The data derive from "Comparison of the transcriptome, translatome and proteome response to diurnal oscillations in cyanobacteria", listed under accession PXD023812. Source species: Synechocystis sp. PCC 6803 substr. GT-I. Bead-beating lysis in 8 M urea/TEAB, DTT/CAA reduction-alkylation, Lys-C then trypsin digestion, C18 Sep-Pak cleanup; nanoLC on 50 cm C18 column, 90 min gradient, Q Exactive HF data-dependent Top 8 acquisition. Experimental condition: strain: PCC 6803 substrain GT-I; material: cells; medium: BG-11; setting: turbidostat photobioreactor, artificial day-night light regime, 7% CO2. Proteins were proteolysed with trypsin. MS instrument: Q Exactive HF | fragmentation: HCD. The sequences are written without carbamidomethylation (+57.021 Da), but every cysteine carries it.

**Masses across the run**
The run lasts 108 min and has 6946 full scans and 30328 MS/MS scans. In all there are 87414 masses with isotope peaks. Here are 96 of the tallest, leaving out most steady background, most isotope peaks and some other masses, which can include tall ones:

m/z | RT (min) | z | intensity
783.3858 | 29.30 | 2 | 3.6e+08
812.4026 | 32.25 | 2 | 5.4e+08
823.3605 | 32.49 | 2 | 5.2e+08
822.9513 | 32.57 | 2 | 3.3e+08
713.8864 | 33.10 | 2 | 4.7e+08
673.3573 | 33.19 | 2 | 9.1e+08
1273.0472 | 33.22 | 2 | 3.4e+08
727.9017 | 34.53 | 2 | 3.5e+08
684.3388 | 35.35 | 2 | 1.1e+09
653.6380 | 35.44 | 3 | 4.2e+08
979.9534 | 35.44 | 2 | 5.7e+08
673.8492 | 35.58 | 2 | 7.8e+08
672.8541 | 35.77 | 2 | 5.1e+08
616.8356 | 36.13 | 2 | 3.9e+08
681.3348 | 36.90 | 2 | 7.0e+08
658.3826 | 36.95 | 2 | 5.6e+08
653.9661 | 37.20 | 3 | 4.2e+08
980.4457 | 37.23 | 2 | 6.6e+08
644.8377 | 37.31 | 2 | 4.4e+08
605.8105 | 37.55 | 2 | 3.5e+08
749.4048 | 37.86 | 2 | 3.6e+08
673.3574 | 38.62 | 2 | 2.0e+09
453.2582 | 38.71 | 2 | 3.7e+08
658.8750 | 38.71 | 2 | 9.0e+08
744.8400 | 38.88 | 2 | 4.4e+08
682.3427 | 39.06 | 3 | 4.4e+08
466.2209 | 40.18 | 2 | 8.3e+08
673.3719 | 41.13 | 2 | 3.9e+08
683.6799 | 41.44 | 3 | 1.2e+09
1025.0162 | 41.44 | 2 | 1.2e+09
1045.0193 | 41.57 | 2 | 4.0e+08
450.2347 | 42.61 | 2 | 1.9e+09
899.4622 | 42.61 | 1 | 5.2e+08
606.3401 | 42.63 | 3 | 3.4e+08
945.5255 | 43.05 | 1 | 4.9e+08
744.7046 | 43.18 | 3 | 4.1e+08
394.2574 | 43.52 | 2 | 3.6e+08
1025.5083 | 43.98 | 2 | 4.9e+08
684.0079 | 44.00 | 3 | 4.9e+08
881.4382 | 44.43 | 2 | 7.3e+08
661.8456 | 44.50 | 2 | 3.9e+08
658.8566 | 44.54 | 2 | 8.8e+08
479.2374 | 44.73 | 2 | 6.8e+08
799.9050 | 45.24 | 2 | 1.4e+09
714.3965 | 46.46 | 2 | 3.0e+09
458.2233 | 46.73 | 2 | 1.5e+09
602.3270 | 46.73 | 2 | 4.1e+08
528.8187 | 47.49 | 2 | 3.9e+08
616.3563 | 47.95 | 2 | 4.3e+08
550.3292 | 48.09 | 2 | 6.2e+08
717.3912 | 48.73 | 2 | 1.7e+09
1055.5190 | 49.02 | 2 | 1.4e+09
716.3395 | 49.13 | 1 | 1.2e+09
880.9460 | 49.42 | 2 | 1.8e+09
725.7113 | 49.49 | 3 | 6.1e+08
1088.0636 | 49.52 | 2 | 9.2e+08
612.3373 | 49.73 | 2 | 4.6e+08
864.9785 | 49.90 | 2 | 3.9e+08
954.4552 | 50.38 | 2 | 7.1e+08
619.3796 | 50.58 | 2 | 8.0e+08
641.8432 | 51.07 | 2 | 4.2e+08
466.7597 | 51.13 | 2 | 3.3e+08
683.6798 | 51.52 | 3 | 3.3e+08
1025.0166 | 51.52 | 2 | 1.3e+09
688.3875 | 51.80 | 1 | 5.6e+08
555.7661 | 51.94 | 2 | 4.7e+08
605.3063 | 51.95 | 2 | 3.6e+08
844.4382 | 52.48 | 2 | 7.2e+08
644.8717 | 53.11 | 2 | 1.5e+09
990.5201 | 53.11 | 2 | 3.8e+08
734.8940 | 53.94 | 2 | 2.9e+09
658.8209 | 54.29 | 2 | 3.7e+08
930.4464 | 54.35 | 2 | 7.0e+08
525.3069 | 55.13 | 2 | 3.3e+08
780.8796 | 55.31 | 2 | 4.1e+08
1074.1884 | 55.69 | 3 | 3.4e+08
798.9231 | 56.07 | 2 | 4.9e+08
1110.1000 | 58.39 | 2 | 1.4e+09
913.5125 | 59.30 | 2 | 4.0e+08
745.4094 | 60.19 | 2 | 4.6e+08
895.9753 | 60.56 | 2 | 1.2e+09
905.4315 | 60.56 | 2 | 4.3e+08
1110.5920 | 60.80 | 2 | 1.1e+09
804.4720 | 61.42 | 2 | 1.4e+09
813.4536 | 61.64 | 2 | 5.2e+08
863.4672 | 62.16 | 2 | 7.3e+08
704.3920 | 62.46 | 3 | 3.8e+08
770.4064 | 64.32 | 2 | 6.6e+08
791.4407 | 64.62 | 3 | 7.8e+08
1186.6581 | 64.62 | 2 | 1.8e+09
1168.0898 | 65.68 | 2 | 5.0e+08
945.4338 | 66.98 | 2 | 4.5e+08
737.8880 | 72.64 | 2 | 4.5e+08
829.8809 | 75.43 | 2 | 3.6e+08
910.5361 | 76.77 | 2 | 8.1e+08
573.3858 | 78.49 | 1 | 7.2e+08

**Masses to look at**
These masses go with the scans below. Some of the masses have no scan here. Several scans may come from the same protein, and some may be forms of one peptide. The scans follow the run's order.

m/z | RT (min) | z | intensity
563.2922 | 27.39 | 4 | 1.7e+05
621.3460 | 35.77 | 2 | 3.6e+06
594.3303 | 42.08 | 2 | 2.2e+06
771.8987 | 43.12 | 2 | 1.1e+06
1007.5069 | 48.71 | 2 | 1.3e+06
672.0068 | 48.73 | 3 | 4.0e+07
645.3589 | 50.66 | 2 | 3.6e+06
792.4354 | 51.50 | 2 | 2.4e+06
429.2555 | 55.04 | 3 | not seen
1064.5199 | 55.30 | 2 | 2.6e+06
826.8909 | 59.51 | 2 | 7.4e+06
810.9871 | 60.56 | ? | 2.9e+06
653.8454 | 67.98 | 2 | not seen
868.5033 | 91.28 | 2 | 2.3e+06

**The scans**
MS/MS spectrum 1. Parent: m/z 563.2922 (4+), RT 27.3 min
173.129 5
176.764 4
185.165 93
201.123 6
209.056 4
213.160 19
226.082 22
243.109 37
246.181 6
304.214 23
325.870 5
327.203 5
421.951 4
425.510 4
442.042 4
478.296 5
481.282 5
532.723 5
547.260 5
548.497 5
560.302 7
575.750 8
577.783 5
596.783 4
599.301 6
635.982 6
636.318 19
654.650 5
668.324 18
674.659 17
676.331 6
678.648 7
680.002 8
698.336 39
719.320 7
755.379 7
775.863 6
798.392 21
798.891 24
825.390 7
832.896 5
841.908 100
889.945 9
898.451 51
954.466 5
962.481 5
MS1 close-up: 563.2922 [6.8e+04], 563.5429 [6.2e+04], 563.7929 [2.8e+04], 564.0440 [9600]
Candidates:
- LVNQLSSLPDRNTHN(deam)GQEVK (75%)
- LVNQLSSLPDRN(deam)THNGQEVK (15%)
From: GTP cyclohydrolase 1 (folE, Q55759)
Identified fragments for the first candidate:
173.129 5 internal LS-CO
176.764 4 unknown
185.165 93 a2
201.123 6 internal LS
209.056 4 unknown
213.160 19 b2
226.082 22 unknown
243.109 37 internal NQ
246.181 6 y2
304.214 23 unknown
325.870 5 unknown
327.203 5 b3
421.951 4 unknown
425.510 4 unknown
442.042 4 unknown
478.296 5 unknown
481.282 5 unknown
532.723 5 unknown
547.260 5 unknown
548.497 5 unknown
560.302 7 y5
575.750 8 unknown
577.783 5 unknown
596.783 4 unknown
599.301 6 y16+++
635.982 6 unknown
636.318 19 unknown
654.650 5 unknown
668.324 18 unknown
674.659 17 unknown
676.331 6 unknown
678.648 7 unknown
680.002 8 y18+++
698.336 39 y12++
719.320 7 unknown
755.379 7 unknown
775.863 6 unknown
798.392 21 y14++
798.891 24 y14++ isotope
825.390 7 unknown
832.896 5 y15-H2O++
841.908 100 y15++
889.945 9 y16-NH3++
898.451 51 y16++
954.466 5 unknown
962.481 5 y17++

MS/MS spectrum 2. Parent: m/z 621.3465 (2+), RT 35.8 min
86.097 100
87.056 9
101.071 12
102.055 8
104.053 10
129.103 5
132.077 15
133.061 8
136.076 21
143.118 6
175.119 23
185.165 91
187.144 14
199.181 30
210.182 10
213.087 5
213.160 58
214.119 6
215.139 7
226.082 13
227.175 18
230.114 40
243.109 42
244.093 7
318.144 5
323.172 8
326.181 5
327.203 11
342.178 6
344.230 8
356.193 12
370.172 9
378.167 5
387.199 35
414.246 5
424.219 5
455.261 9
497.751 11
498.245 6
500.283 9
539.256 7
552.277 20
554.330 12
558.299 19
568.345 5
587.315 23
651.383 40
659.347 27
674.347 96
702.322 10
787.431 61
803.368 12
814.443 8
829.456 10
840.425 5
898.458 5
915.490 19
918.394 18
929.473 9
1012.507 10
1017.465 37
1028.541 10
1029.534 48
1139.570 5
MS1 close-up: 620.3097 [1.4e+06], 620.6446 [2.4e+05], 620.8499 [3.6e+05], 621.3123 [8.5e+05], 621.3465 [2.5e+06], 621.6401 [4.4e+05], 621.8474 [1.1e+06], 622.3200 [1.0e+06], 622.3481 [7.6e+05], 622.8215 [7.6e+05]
Candidates:
- LVNQLSSLPDR (99%)
From: GTP cyclohydrolase 1 (folE, Q55759)
Identified fragments:
86.097 100 immonium L/I
87.056 9 immonium N
101.071 12 immonium Q
102.055 8 unknown
104.053 10 unknown
129.103 5 unknown
132.077 15 unknown
133.061 8 unknown
136.076 21 unknown
143.118 6 unknown
175.119 23 y1
185.165 91 a2
187.144 14 unknown
199.181 30 unknown
210.182 10 unknown
213.087 5 internal PD
213.160 58 b2
214.119 6 internal VN
215.139 7 unknown
226.082 13 unknown
227.175 18 unknown
230.114 40 unknown
243.109 42 internal NQ
244.093 7 unknown
318.144 5 unknown
323.172 8 unknown
326.181 5 unknown
327.203 11 b3
342.178 6 internal VNQ
344.230 8 unknown
356.193 12 internal NQL
370.172 9 y3-NH3
378.167 5 unknown
387.199 35 y3
414.246 5 unknown
424.219 5 unknown
455.261 9 b4
497.751 11 unknown
498.245 6 unknown
500.283 9 y4
539.256 7 unknown
552.277 20 unknown
554.330 12 unknown
558.299 19 unknown
568.345 5 b5
587.315 23 y5
651.383 40 unknown
659.347 27 unknown
674.347 96 y6
702.322 10 unknown
787.431 61 y7
803.368 12 unknown
814.443 8 unknown
829.456 10 unknown
840.425 5 unknown
898.458 5 y8-NH3
915.490 19 y8
918.394 18 unknown
929.473 9 unknown
1012.507 10 y9-NH3
1017.465 37 unknown
1028.541 10 unknown
1029.534 48 y9
1139.570 5 unknown
Further peaks fit a co-eluting peptide: IIVDTYGGYSR/2 at m/z 622.32, with 227.18 is b2, 539.26 is y5, 702.32 is y6, 803.37 is y7, 918.39 is y8, 1017.47 is y9

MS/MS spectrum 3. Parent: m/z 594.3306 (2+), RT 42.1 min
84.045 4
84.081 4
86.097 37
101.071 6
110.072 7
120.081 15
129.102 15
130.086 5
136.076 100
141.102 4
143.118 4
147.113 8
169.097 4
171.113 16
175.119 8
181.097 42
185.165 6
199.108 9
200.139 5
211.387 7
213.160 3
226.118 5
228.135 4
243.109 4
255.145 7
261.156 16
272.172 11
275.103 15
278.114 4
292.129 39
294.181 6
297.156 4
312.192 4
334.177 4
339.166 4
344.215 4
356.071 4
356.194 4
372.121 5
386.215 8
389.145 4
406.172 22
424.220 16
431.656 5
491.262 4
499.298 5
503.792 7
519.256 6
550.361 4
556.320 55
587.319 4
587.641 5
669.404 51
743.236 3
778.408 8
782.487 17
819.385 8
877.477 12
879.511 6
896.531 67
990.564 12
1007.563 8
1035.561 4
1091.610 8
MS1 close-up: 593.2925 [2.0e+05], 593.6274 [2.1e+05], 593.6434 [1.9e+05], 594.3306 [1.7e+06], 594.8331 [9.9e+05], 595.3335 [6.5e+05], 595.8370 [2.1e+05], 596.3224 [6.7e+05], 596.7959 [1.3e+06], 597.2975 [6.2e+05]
Candidates:
- YQNLLGLNPR (99%)
From: Sll0815 protein (sll0815, P74042)
Identified fragments:
84.045 4 immonium Q-NH3
84.081 4 unknown
86.097 37 immonium L/I
101.071 6 immonium Q
110.072 7 unknown
120.081 15 unknown
129.102 15 unknown
130.086 5 unknown
136.076 100 immonium Y
141.102 4 unknown
143.118 4 internal LG-CO
147.113 8 unknown
169.097 4 unknown
171.113 16 internal LG
175.119 8 y1
181.097 42 unknown
185.165 6 unknown
199.108 9 unknown
200.139 5 internal NL-CO
211.387 7 unknown
213.160 3 unknown
226.118 5 unknown
228.135 4 internal NL
243.109 4 internal QN
255.145 7 y2-NH3
261.156 16 unknown
272.172 11 y2
275.103 15 b2-NH3
278.114 4 unknown
292.129 39 b2
294.181 6 unknown
297.156 4 unknown
312.192 4 unknown
334.177 4 unknown
339.166 4 unknown
344.215 4 unknown
356.071 4 unknown
356.194 4 internal QNL
372.121 5 unknown
386.215 8 y3
389.145 4 b3-NH3
406.172 22 b3
424.220 16 unknown
431.656 5 unknown
491.262 4 a4
499.298 5 y4
503.792 7 unknown
519.256 6 b4
550.361 4 unknown
556.320 55 y5
587.319 4 unknown
587.641 5 unknown
669.404 51 y6
743.236 3 unknown
778.408 8 unknown
782.487 17 y7
819.385 8 unknown
877.477 12 unknown
879.511 6 y8-NH3
896.531 67 y8
990.564 12 unknown
1007.563 8 y9-NH3
1035.561 4 unknown
1091.610 8 unknown

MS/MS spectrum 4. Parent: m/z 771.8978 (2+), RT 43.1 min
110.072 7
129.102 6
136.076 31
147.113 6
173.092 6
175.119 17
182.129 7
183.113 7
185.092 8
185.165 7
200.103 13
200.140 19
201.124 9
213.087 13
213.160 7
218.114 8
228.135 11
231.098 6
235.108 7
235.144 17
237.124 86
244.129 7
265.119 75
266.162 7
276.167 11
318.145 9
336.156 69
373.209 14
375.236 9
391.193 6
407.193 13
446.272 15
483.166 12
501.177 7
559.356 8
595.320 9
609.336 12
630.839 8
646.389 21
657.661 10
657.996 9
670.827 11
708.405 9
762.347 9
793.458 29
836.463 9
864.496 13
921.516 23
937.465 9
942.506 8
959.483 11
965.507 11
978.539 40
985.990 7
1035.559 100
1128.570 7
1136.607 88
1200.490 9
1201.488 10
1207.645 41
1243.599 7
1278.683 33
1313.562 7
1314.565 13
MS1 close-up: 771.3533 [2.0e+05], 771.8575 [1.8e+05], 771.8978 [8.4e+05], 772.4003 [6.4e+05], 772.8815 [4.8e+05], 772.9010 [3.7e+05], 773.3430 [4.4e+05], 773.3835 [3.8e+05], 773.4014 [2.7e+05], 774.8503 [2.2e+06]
Candidates:
- TYAATGGGAFSLAVTR (99%)
From: Sll1940 protein (sll1940, P73080)
Identified fragments:
110.072 7 unknown
129.102 6 unknown
136.076 31 immonium Y
147.113 6 unknown
173.092 6 internal AT
175.119 17 y1
182.129 7 unknown
183.113 7 internal SL-H2O
185.092 8 unknown
185.165 7 unknown
200.103 13 unknown
200.140 19 unknown
201.124 9 internal SL
213.087 13 unknown
213.160 7 unknown
218.114 8 unknown
228.135 11 unknown
231.098 6 unknown
235.108 7 internal YA
235.144 17 unknown
237.124 86 a2
244.129 7 internal AAT
265.119 75 b2
266.162 7 unknown
276.167 11 y2
318.145 9 b3-H2O
336.156 69 b3
373.209 14 unknown
375.236 9 y3
391.193 6 unknown
407.193 13 b4
446.272 15 y4
483.166 12 unknown
501.177 7 unknown
559.356 8 y5
595.320 9 y13-H2O++
609.336 12 unknown
630.839 8 y14-H2O++
646.389 21 y6
657.661 10 unknown
657.996 9 unknown
670.827 11 unknown
708.405 9 unknown
762.347 9 unknown
793.458 29 y7
836.463 9 unknown
864.496 13 y8
921.516 23 y9
937.465 9 unknown
942.506 8 unknown
959.483 11 unknown
965.507 11 unknown
978.539 40 y10
985.990 7 unknown
1035.559 100 y11
1128.570 7 unknown
1136.607 88 y12
1200.490 9 unknown
1201.488 10 unknown
1207.645 41 y13
1243.599 7 unknown
1278.683 33 y14
1313.562 7 unknown
1314.565 13 unknown

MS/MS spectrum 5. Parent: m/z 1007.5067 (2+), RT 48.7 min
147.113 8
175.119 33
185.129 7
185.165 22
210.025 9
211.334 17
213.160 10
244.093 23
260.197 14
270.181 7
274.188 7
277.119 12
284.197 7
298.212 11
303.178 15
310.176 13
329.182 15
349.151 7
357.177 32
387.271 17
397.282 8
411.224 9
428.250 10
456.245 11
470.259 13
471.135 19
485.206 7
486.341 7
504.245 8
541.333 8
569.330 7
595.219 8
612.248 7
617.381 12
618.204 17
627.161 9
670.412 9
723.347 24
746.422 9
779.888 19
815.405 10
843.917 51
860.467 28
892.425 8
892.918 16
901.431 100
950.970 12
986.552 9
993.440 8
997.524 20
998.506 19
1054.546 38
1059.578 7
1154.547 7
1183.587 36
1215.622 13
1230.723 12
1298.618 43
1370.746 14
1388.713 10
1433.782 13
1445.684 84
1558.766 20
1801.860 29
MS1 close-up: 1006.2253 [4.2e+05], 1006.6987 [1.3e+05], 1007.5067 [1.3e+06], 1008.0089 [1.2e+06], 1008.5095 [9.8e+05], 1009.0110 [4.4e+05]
Candidates:
- LVN(deam)GAIFDEGHNEMVLVR (99%)
From: GTP cyclohydrolase 1 (folE, Q55759)
Identified fragments:
147.113 8 unknown
175.119 33 y1
185.129 7 internal AI
185.165 22 a2
210.025 9 unknown
211.334 17 unknown
213.160 10 b2
244.093 23 internal NE
260.197 14 unknown
270.181 7 unknown
274.188 7 y2
277.119 12 unknown
284.197 7 unknown
298.212 11 unknown
303.178 15 unknown
310.176 13 b3-H2O
329.182 15 unknown
349.151 7 unknown
357.177 32 internal N(deam)GAI
387.271 17 y3
397.282 8 unknown
411.224 9 unknown
428.250 10 a5
456.245 11 b5
470.259 13 unknown
471.135 19 unknown
485.206 7 unknown
486.341 7 y4
504.245 8 unknown
541.333 8 a6
569.330 7 b6
595.219 8 unknown
612.248 7 unknown
617.381 12 y5
618.204 17 unknown
627.161 9 unknown
670.412 9 unknown
723.347 24 y12++
746.422 9 y6
779.888 19 y13++
815.405 10 y14++
843.917 51 y15++
860.467 28 y7
892.425 8 y16-H2O++
892.918 16 y16-NH3++
901.431 100 y16++
950.970 12 y17++
986.552 9 unknown
993.440 8 unknown
997.524 20 y8
998.506 19 precursor-H2O++
1054.546 38 y9
1059.578 7 unknown
1154.547 7 b11
1183.587 36 y10
1215.622 13 unknown
1230.723 12 unknown
1298.618 43 y11
1370.746 14 unknown
1388.713 10 unknown
1433.782 13 unknown
1445.684 84 y12
1558.766 20 y13
1801.860 29 y16

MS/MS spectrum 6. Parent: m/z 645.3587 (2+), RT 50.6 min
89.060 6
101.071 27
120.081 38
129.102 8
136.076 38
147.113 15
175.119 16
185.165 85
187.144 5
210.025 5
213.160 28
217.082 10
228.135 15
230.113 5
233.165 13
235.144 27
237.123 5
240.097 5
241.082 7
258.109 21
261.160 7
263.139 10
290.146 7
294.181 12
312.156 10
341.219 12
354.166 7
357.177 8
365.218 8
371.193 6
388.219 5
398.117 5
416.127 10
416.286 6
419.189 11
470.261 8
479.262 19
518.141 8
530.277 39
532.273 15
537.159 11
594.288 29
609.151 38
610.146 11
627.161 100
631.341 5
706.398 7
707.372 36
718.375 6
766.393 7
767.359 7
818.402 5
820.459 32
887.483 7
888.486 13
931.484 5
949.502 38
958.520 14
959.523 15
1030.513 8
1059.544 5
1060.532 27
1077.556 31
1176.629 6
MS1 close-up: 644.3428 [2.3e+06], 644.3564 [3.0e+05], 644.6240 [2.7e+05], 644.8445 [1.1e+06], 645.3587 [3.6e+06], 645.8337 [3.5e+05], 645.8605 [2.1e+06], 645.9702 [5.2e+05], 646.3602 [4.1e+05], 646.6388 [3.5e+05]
Candidates:
- IVQELLDNAFK (99%)
From: histidine kinase (sll1555, P74288)
Identified fragments:
89.060 6 unknown
101.071 27 immonium Q
120.081 38 immonium F
129.102 8 y1-H2O
136.076 38 unknown
147.113 15 y1
175.119 16 unknown
185.165 85 a2
187.144 5 unknown
210.025 5 unknown
213.160 28 b2
217.082 10 unknown
228.135 15 internal VQ
230.113 5 internal QE-CO
233.165 13 unknown
235.144 27 unknown
237.123 5 unknown
240.097 5 internal QE-H2O
241.082 7 unknown
258.109 21 internal QE
261.160 7 unknown
263.139 10 unknown
290.146 7 unknown
294.181 12 y2
312.156 10 unknown
341.219 12 b3
354.166 7 unknown
357.177 8 internal VQE
365.218 8 y3
371.193 6 internal QEL
388.219 5 unknown
398.117 5 unknown
416.127 10 unknown
416.286 6 unknown
419.189 11 unknown
470.261 8 b4
479.262 19 y4
518.141 8 unknown
530.277 39 y9-H2O++
532.273 15 unknown
537.159 11 unknown
594.288 29 y5
609.151 38 unknown
610.146 11 unknown
627.161 100 unknown
631.341 5 unknown
706.398 7 unknown
707.372 36 y6
718.375 6 unknown
766.393 7 unknown
767.359 7 unknown
818.402 5 unknown
820.459 32 y7
887.483 7 unknown
888.486 13 unknown
931.484 5 y8-H2O
949.502 38 y8
958.520 14 unknown
959.523 15 unknown
1030.513 8 unknown
1059.544 5 y9-H2O
1060.532 27 y9-NH3
1077.556 31 y9
1176.629 6 y10

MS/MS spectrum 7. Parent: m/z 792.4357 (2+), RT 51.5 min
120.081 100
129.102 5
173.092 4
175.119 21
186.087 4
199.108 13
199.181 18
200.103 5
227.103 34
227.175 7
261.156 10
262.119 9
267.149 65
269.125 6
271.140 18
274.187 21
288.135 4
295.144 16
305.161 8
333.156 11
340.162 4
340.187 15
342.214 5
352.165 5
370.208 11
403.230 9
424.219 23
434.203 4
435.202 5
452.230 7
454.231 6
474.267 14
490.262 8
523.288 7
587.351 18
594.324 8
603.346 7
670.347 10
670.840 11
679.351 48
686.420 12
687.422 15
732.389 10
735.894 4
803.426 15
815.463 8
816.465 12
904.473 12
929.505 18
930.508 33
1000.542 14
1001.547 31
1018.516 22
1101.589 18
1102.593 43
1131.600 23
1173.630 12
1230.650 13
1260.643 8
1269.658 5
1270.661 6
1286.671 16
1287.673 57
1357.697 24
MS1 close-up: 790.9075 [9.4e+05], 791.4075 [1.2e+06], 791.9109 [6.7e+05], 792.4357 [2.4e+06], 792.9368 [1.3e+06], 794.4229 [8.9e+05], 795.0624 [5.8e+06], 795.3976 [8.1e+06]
Candidates:
- ILPELNTAEISLDR (99%)
From: Pyruvate dehydrogenase E1 component subunit alpha (pdhA, P74490)
Identified fragments:
120.081 100 unknown
129.102 5 unknown
173.092 4 unknown
175.119 21 y1
186.087 4 unknown
199.108 13 unknown
199.181 18 a2
200.103 5 unknown
227.103 34 unknown
227.175 7 b2
261.156 10 unknown
262.119 9 unknown
267.149 65 unknown
269.125 6 unknown
271.140 18 unknown
274.187 21 unknown
288.135 4 unknown
295.144 16 unknown
305.161 8 unknown
333.156 11 unknown
340.162 4 unknown
340.187 15 internal LPE
342.214 5 unknown
352.165 5 unknown
370.208 11 unknown
403.230 9 y3
424.219 23 unknown
434.203 4 unknown
435.202 5 unknown
452.230 7 unknown
454.231 6 internal PELN
474.267 14 unknown
490.262 8 y4
523.288 7 unknown
587.351 18 unknown
594.324 8 unknown
603.346 7 y5
670.347 10 y12-H2O++
670.840 11 y12-NH3++
679.351 48 y12++
686.420 12 unknown
687.422 15 unknown
732.389 10 y6
735.894 4 y13++
803.426 15 y7
815.463 8 unknown
816.465 12 unknown
904.473 12 y8
929.505 18 unknown
930.508 33 unknown
1000.542 14 unknown
1001.547 31 unknown
1018.516 22 y9
1101.589 18 unknown
1102.593 43 unknown
1131.600 23 y10
1173.630 12 unknown
1230.650 13 unknown
1260.643 8 y11
1269.658 5 unknown
1270.661 6 unknown
1286.671 16 unknown
1287.673 57 unknown
1357.697 24 y12

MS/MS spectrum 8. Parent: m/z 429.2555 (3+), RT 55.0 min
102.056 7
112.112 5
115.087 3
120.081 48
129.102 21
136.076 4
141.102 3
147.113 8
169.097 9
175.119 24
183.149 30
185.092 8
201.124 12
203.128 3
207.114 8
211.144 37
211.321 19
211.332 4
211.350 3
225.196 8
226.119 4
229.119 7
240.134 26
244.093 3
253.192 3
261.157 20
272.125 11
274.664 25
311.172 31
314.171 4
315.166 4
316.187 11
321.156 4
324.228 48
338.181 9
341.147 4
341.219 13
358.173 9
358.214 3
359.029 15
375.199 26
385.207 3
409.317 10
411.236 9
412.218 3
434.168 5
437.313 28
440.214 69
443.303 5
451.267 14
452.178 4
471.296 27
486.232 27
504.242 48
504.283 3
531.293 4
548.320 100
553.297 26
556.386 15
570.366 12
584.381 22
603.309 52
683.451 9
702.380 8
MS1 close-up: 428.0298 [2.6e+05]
Candidates:
- LPILFVVENNK (99%)
From: Pyruvate dehydrogenase E1 component subunit alpha (pdhA, P74490)
Identified fragments:
102.056 7 immonium E
112.112 5 unknown
115.087 3 unknown
120.081 48 immonium F
129.102 21 y1-H2O
136.076 4 unknown
141.102 3 unknown
147.113 8 y1
169.097 9 unknown
175.119 24 unknown
183.149 30 a2
185.092 8 unknown
201.124 12 unknown
203.128 3 unknown
207.114 8 unknown
211.144 37 b2
211.321 19 unknown
211.332 4 unknown
211.350 3 unknown
225.196 8 unknown
226.119 4 unknown
229.119 7 unknown
240.134 26 unknown
244.093 3 unknown
253.192 3 unknown
261.157 20 y2
272.125 11 unknown
274.664 25 unknown
311.172 31 unknown
314.171 4 unknown
315.166 4 unknown
316.187 11 unknown
321.156 4 unknown
324.228 48 b3
338.181 9 unknown
341.147 4 unknown
341.219 13 unknown
358.173 9 y3-NH3
358.214 3 unknown
359.029 15 unknown
375.199 26 y3
385.207 3 unknown
409.317 10 a4
411.236 9 unknown
412.218 3 unknown
434.168 5 unknown
437.313 28 b4
440.214 69 unknown
443.303 5 unknown
451.267 14 unknown
452.178 4 unknown
471.296 27 internal PILF
486.232 27 y4-H2O
504.242 48 y4
504.283 3 unknown
531.293 4 unknown
548.320 100 unknown
553.297 26 unknown
556.386 15 a5
570.366 12 internal PILFV
584.381 22 b5
603.309 52 y5
683.451 9 b6
702.380 8 y6

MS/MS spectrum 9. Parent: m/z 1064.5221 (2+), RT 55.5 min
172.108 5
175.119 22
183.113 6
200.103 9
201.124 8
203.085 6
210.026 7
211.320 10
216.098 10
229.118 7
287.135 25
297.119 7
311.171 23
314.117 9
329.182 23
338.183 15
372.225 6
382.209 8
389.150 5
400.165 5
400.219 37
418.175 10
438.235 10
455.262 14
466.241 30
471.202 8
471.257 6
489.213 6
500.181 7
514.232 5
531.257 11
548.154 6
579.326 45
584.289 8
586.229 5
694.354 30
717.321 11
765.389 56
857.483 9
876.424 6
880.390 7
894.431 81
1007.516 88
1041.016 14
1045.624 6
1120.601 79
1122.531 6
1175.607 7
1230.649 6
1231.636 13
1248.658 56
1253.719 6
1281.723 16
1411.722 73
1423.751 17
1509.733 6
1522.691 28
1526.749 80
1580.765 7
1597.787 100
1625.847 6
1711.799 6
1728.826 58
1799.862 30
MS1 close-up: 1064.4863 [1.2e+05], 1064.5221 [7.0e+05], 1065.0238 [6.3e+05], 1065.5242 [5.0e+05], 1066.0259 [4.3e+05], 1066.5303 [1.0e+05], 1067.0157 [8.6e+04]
Candidates:
- LSQAMADYQLLEADIQYR (99%)
From: Poly(3-hydroxyalkanoate) polymerase subunit PhaE (phaE, P73389)
Identified fragments:
172.108 5 internal QA-CO
175.119 22 y1
183.113 6 b2-H2O
200.103 9 internal QA
201.124 8 b2
203.085 6 internal AM
210.026 7 unknown
211.320 10 unknown
216.098 10 internal SQ
229.118 7 internal DI
287.135 25 internal SQA
297.119 7 unknown
311.171 23 b3-H2O
314.117 9 unknown
329.182 23 b3
338.183 15 y2
372.225 6 a4
382.209 8 b4-H2O
389.150 5 internal AMAD
400.165 5 unknown
400.219 37 b4
418.175 10 internal SQAM
438.235 10 unknown
455.262 14 unknown
466.241 30 y3
471.202 8 unknown
471.257 6 unknown
489.213 6 unknown
500.181 7 unknown
514.232 5 b5-NH3
531.257 11 b5
548.154 6 unknown
579.326 45 y4
584.289 8 b6-H2O
586.229 5 unknown
694.354 30 y5
717.321 11 b7
765.389 56 y6
857.483 9 unknown
876.424 6 y7-H2O
880.390 7 b8
894.431 81 y7
1007.516 88 y8
1041.016 14 unknown
1045.624 6 unknown
1120.601 79 y9
1122.531 6 unknown
1175.607 7 unknown
1230.649 6 y10-H2O
1231.636 13 y10-NH3
1248.658 56 y10
1253.719 6 unknown
1281.723 16 unknown
1411.722 73 y11
1423.751 17 unknown
1509.733 6 y12-NH3
1522.691 28 unknown
1526.749 80 y12
1580.765 7 y13-NH3
1597.787 100 y13
1625.847 6 unknown
1711.799 6 y14-NH3
1728.826 58 y14
1799.862 30 y15

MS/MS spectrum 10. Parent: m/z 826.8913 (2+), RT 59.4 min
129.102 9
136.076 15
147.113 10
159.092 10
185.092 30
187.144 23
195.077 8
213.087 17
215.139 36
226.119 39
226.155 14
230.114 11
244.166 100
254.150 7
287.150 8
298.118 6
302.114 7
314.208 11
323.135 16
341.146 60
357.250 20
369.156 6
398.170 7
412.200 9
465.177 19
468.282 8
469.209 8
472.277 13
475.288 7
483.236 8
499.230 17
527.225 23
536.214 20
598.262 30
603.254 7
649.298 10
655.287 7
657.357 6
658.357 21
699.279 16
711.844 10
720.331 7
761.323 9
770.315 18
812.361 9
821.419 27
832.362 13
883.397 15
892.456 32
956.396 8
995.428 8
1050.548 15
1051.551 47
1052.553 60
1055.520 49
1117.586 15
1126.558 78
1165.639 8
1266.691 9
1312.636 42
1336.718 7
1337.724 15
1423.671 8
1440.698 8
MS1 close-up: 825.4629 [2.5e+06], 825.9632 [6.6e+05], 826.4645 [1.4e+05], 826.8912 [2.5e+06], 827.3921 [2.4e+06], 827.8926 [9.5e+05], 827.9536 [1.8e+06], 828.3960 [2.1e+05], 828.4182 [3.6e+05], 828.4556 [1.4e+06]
Candidates:
- DPQWAYAYWDIPK (99%)
From: Sll0185 protein (sll0185, Q55770)
Identified fragments:
129.102 9 y1-H2O
136.076 15 immonium Y
147.113 10 y1
159.092 10 immonium W
185.092 30 a2
187.144 23 unknown
195.077 8 b2-H2O
213.087 17 b2
215.139 36 unknown
226.119 39 internal PQ
226.155 14 y2-H2O
230.114 11 unknown
244.166 100 y2
254.150 7 unknown
287.150 8 unknown
298.118 6 unknown
302.114 7 internal WD
314.208 11 unknown
323.135 16 b3-H2O
341.146 60 b3
357.250 20 y3
369.156 6 unknown
398.170 7 internal YAY
412.200 9 internal PQW
465.177 19 internal YWD
468.282 8 unknown
469.209 8 internal AYAY
472.277 13 y4
475.288 7 unknown
483.236 8 internal PQWA
499.230 17 a4
527.225 23 b4
536.214 20 internal AYWD
598.262 30 b5
603.254 7 unknown
649.298 10 unknown
655.287 7 unknown
657.357 6 unknown
658.357 21 y5
699.279 16 unknown
711.844 10 y11-H2O++
720.331 7 unknown
761.323 9 b6
770.315 18 unknown
812.361 9 unknown
821.419 27 y6
832.362 13 b7
883.397 15 unknown
892.456 32 y7
956.396 8 unknown
995.428 8 b8
1050.548 15 unknown
1051.551 47 unknown
1052.553 60 unknown
1055.520 49 y8
1117.586 15 unknown
1126.558 78 y9
1165.639 8 unknown
1266.691 9 unknown
1312.636 42 y10
1336.718 7 unknown
1337.724 15 unknown
1423.671 8 y11-NH3
1440.698 8 y11

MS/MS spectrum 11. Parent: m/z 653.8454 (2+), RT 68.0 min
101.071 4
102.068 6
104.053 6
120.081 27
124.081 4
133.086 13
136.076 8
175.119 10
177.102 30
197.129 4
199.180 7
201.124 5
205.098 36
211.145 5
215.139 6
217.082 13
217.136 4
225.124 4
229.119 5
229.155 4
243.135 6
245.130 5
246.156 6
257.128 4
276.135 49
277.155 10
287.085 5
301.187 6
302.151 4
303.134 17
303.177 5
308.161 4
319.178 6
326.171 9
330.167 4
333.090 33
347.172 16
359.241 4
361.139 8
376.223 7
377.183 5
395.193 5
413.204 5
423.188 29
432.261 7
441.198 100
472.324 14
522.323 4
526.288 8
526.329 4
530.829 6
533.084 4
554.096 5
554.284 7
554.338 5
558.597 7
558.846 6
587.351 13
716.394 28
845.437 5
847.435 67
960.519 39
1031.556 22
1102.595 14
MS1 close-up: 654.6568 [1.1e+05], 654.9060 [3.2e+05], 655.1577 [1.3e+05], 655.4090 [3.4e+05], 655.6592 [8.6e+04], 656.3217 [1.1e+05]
Candidates:
- GFAALMEDLLAR (99%)
From: Poly(3-hydroxyalkanoate) polymerase subunit PhaE (phaE, P73389)
Identified fragments:
101.071 4 unknown
102.068 6 unknown
104.053 6 immonium M
120.081 27 immonium F
124.081 4 unknown
133.086 13 unknown
136.076 8 unknown
175.119 10 y1
177.102 30 a2
197.129 4 unknown
199.180 7 unknown
201.124 5 internal DL-CO
205.098 36 b2
211.145 5 unknown
215.139 6 unknown
217.082 13 unknown
217.136 4 internal LM-CO
225.124 4 unknown
229.119 5 internal DL
229.155 4 unknown
243.135 6 unknown
245.130 5 internal LM
246.156 6 y2
257.128 4 unknown
276.135 49 b3
277.155 10 unknown
287.085 5 unknown
301.187 6 unknown
302.151 4 unknown
303.134 17 unknown
303.177 5 unknown
308.161 4 unknown
319.178 6 a4
326.171 9 unknown
330.167 4 unknown
333.090 33 unknown
347.172 16 b4
359.241 4 y3
361.139 8 unknown
376.223 7 unknown
377.183 5 unknown
395.193 5 unknown
413.204 5 unknown
423.188 29 unknown
432.261 7 unknown
441.198 100 unknown
472.324 14 y4
522.323 4 unknown
526.288 8 unknown
526.329 4 unknown
530.829 6 unknown
533.084 4 unknown
554.096 5 unknown
554.284 7 unknown
554.338 5 unknown
558.597 7 unknown
558.846 6 unknown
587.351 13 y5
716.394 28 y6
845.437 5 unknown
847.435 67 y7
960.519 39 y8
1031.556 22 y9
1102.595 14 y10

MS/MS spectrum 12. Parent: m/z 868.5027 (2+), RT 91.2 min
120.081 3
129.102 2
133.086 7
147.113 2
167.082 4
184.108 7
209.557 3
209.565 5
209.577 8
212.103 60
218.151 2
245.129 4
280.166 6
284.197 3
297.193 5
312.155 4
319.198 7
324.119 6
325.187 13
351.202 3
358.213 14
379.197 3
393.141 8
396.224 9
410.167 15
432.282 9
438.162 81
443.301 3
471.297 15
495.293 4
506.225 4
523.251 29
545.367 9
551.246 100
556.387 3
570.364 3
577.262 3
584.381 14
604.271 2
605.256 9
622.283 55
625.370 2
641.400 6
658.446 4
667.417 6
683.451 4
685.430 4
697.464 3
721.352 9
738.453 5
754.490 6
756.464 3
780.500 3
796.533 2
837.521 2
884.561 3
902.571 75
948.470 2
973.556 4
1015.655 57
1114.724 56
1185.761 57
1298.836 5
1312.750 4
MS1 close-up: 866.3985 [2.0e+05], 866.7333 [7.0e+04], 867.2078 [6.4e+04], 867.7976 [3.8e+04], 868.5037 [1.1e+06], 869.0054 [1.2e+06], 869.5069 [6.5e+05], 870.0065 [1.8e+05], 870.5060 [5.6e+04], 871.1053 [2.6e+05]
Candidates:
- (pyro)-QDPNLAVIPFILLTAK (99%)
From: histidine kinase (sll1555, P74288)
Identified fragments:
120.081 3 immonium F
129.102 2 y1-H2O
133.086 7 unknown
147.113 2 y1
167.082 4 unknown
184.108 7 internal PN-CO
209.557 3 unknown
209.565 5 unknown
209.577 8 unknown
212.103 60 internal PN
218.151 2 y2
245.129 4 internal PF
280.166 6 unknown
284.197 3 internal LAV
297.193 5 unknown
312.155 4 unknown
319.198 7 y3
324.119 6 b3
325.187 13 internal PNL
351.202 3 unknown
358.213 14 internal IPF
379.197 3 unknown
393.141 8 unknown
396.224 9 internal PNLA
410.167 15 a4
432.282 9 y4
438.162 81 b4
443.301 3 unknown
471.297 15 internal IPFI
495.293 4 internal PNLAV
506.225 4 unknown
523.251 29 a5
545.367 9 y5
551.246 100 b5
556.387 3 unknown
570.364 3 unknown
577.262 3 unknown
584.381 14 y11-H2O++
604.271 2 b6-H2O
605.256 9 b6-NH3
622.283 55 b6
625.370 2 unknown
641.400 6 unknown
658.446 4 y6
667.417 6 unknown
683.451 4 unknown
685.430 4 internal PFILLT
697.464 3 unknown
721.352 9 b7
738.453 5 unknown
754.490 6 unknown
756.464 3 unknown
780.500 3 unknown
796.533 2 unknown
837.521 2 unknown
884.561 3 y8-H2O
902.571 75 y8
948.470 2 unknown
973.556 4 unknown
1015.655 57 y9
1114.724 56 y10
1185.761 57 y11
1298.836 5 y12
1312.750 4 unknown

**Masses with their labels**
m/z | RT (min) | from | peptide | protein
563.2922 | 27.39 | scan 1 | LVNQLSSLPDRNTHN(deam)GQEVK (site uncertain) | folE
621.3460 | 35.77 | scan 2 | LVNQLSSLPDR | folE
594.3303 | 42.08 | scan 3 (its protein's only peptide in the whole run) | YQNLLGLNPR | Sll0815 protein (P74042) (rests on one peptide)
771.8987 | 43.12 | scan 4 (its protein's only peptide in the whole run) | TYAATGGGAFSLAVTR | Sll1940 protein (P73080) (rests on one peptide)
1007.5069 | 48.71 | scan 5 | LVN(deam)GAIFDEGHNEMVLVR | folE
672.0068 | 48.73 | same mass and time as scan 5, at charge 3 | LVN(deam)GAIFDEGHNEMVLVR | folE
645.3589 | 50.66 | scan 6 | IVQELLDNAFK | histidine kinase (P74288)
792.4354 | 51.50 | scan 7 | ILPELNTAEISLDR | pdhA
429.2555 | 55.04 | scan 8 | LPILFVVENNK | pdhA
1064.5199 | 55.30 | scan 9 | LSQAMADYQLLEADIQYR | phaE
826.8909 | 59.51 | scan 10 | DPQWAYAYWDIPK | Sll0185 protein (Q55770)
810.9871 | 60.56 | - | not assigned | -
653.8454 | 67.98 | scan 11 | GFAALMEDLLAR | phaE
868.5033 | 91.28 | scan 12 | (pyro)-QDPNLAVIPFILLTAK | histidine kinase (P74288)

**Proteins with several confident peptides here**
- Scans 1, 2 and 5: 3 peptides of GTP cyclohydrolase 1 (folE, Q55759). These scans cover residues 18-37 and 95-112 of its 234 residues.
- Scans 6 and 12: 2 peptides of histidine kinase (sll1555, P74288). These scans cover residues 69-84 and 264-274 of its 368 residues.
- Scans 7 and 8: 2 peptides of Pyruvate dehydrogenase E1 component subunit alpha (pdhA, P74490). These scans cover residues 6-19 and 187-197 of its 342 residues.
- Scans 9 and 11: 2 peptides of Poly(3-hydroxyalkanoate) polymerase subunit PhaE (phaE, P73389). These scans cover residues 201-230 of its 330 residues.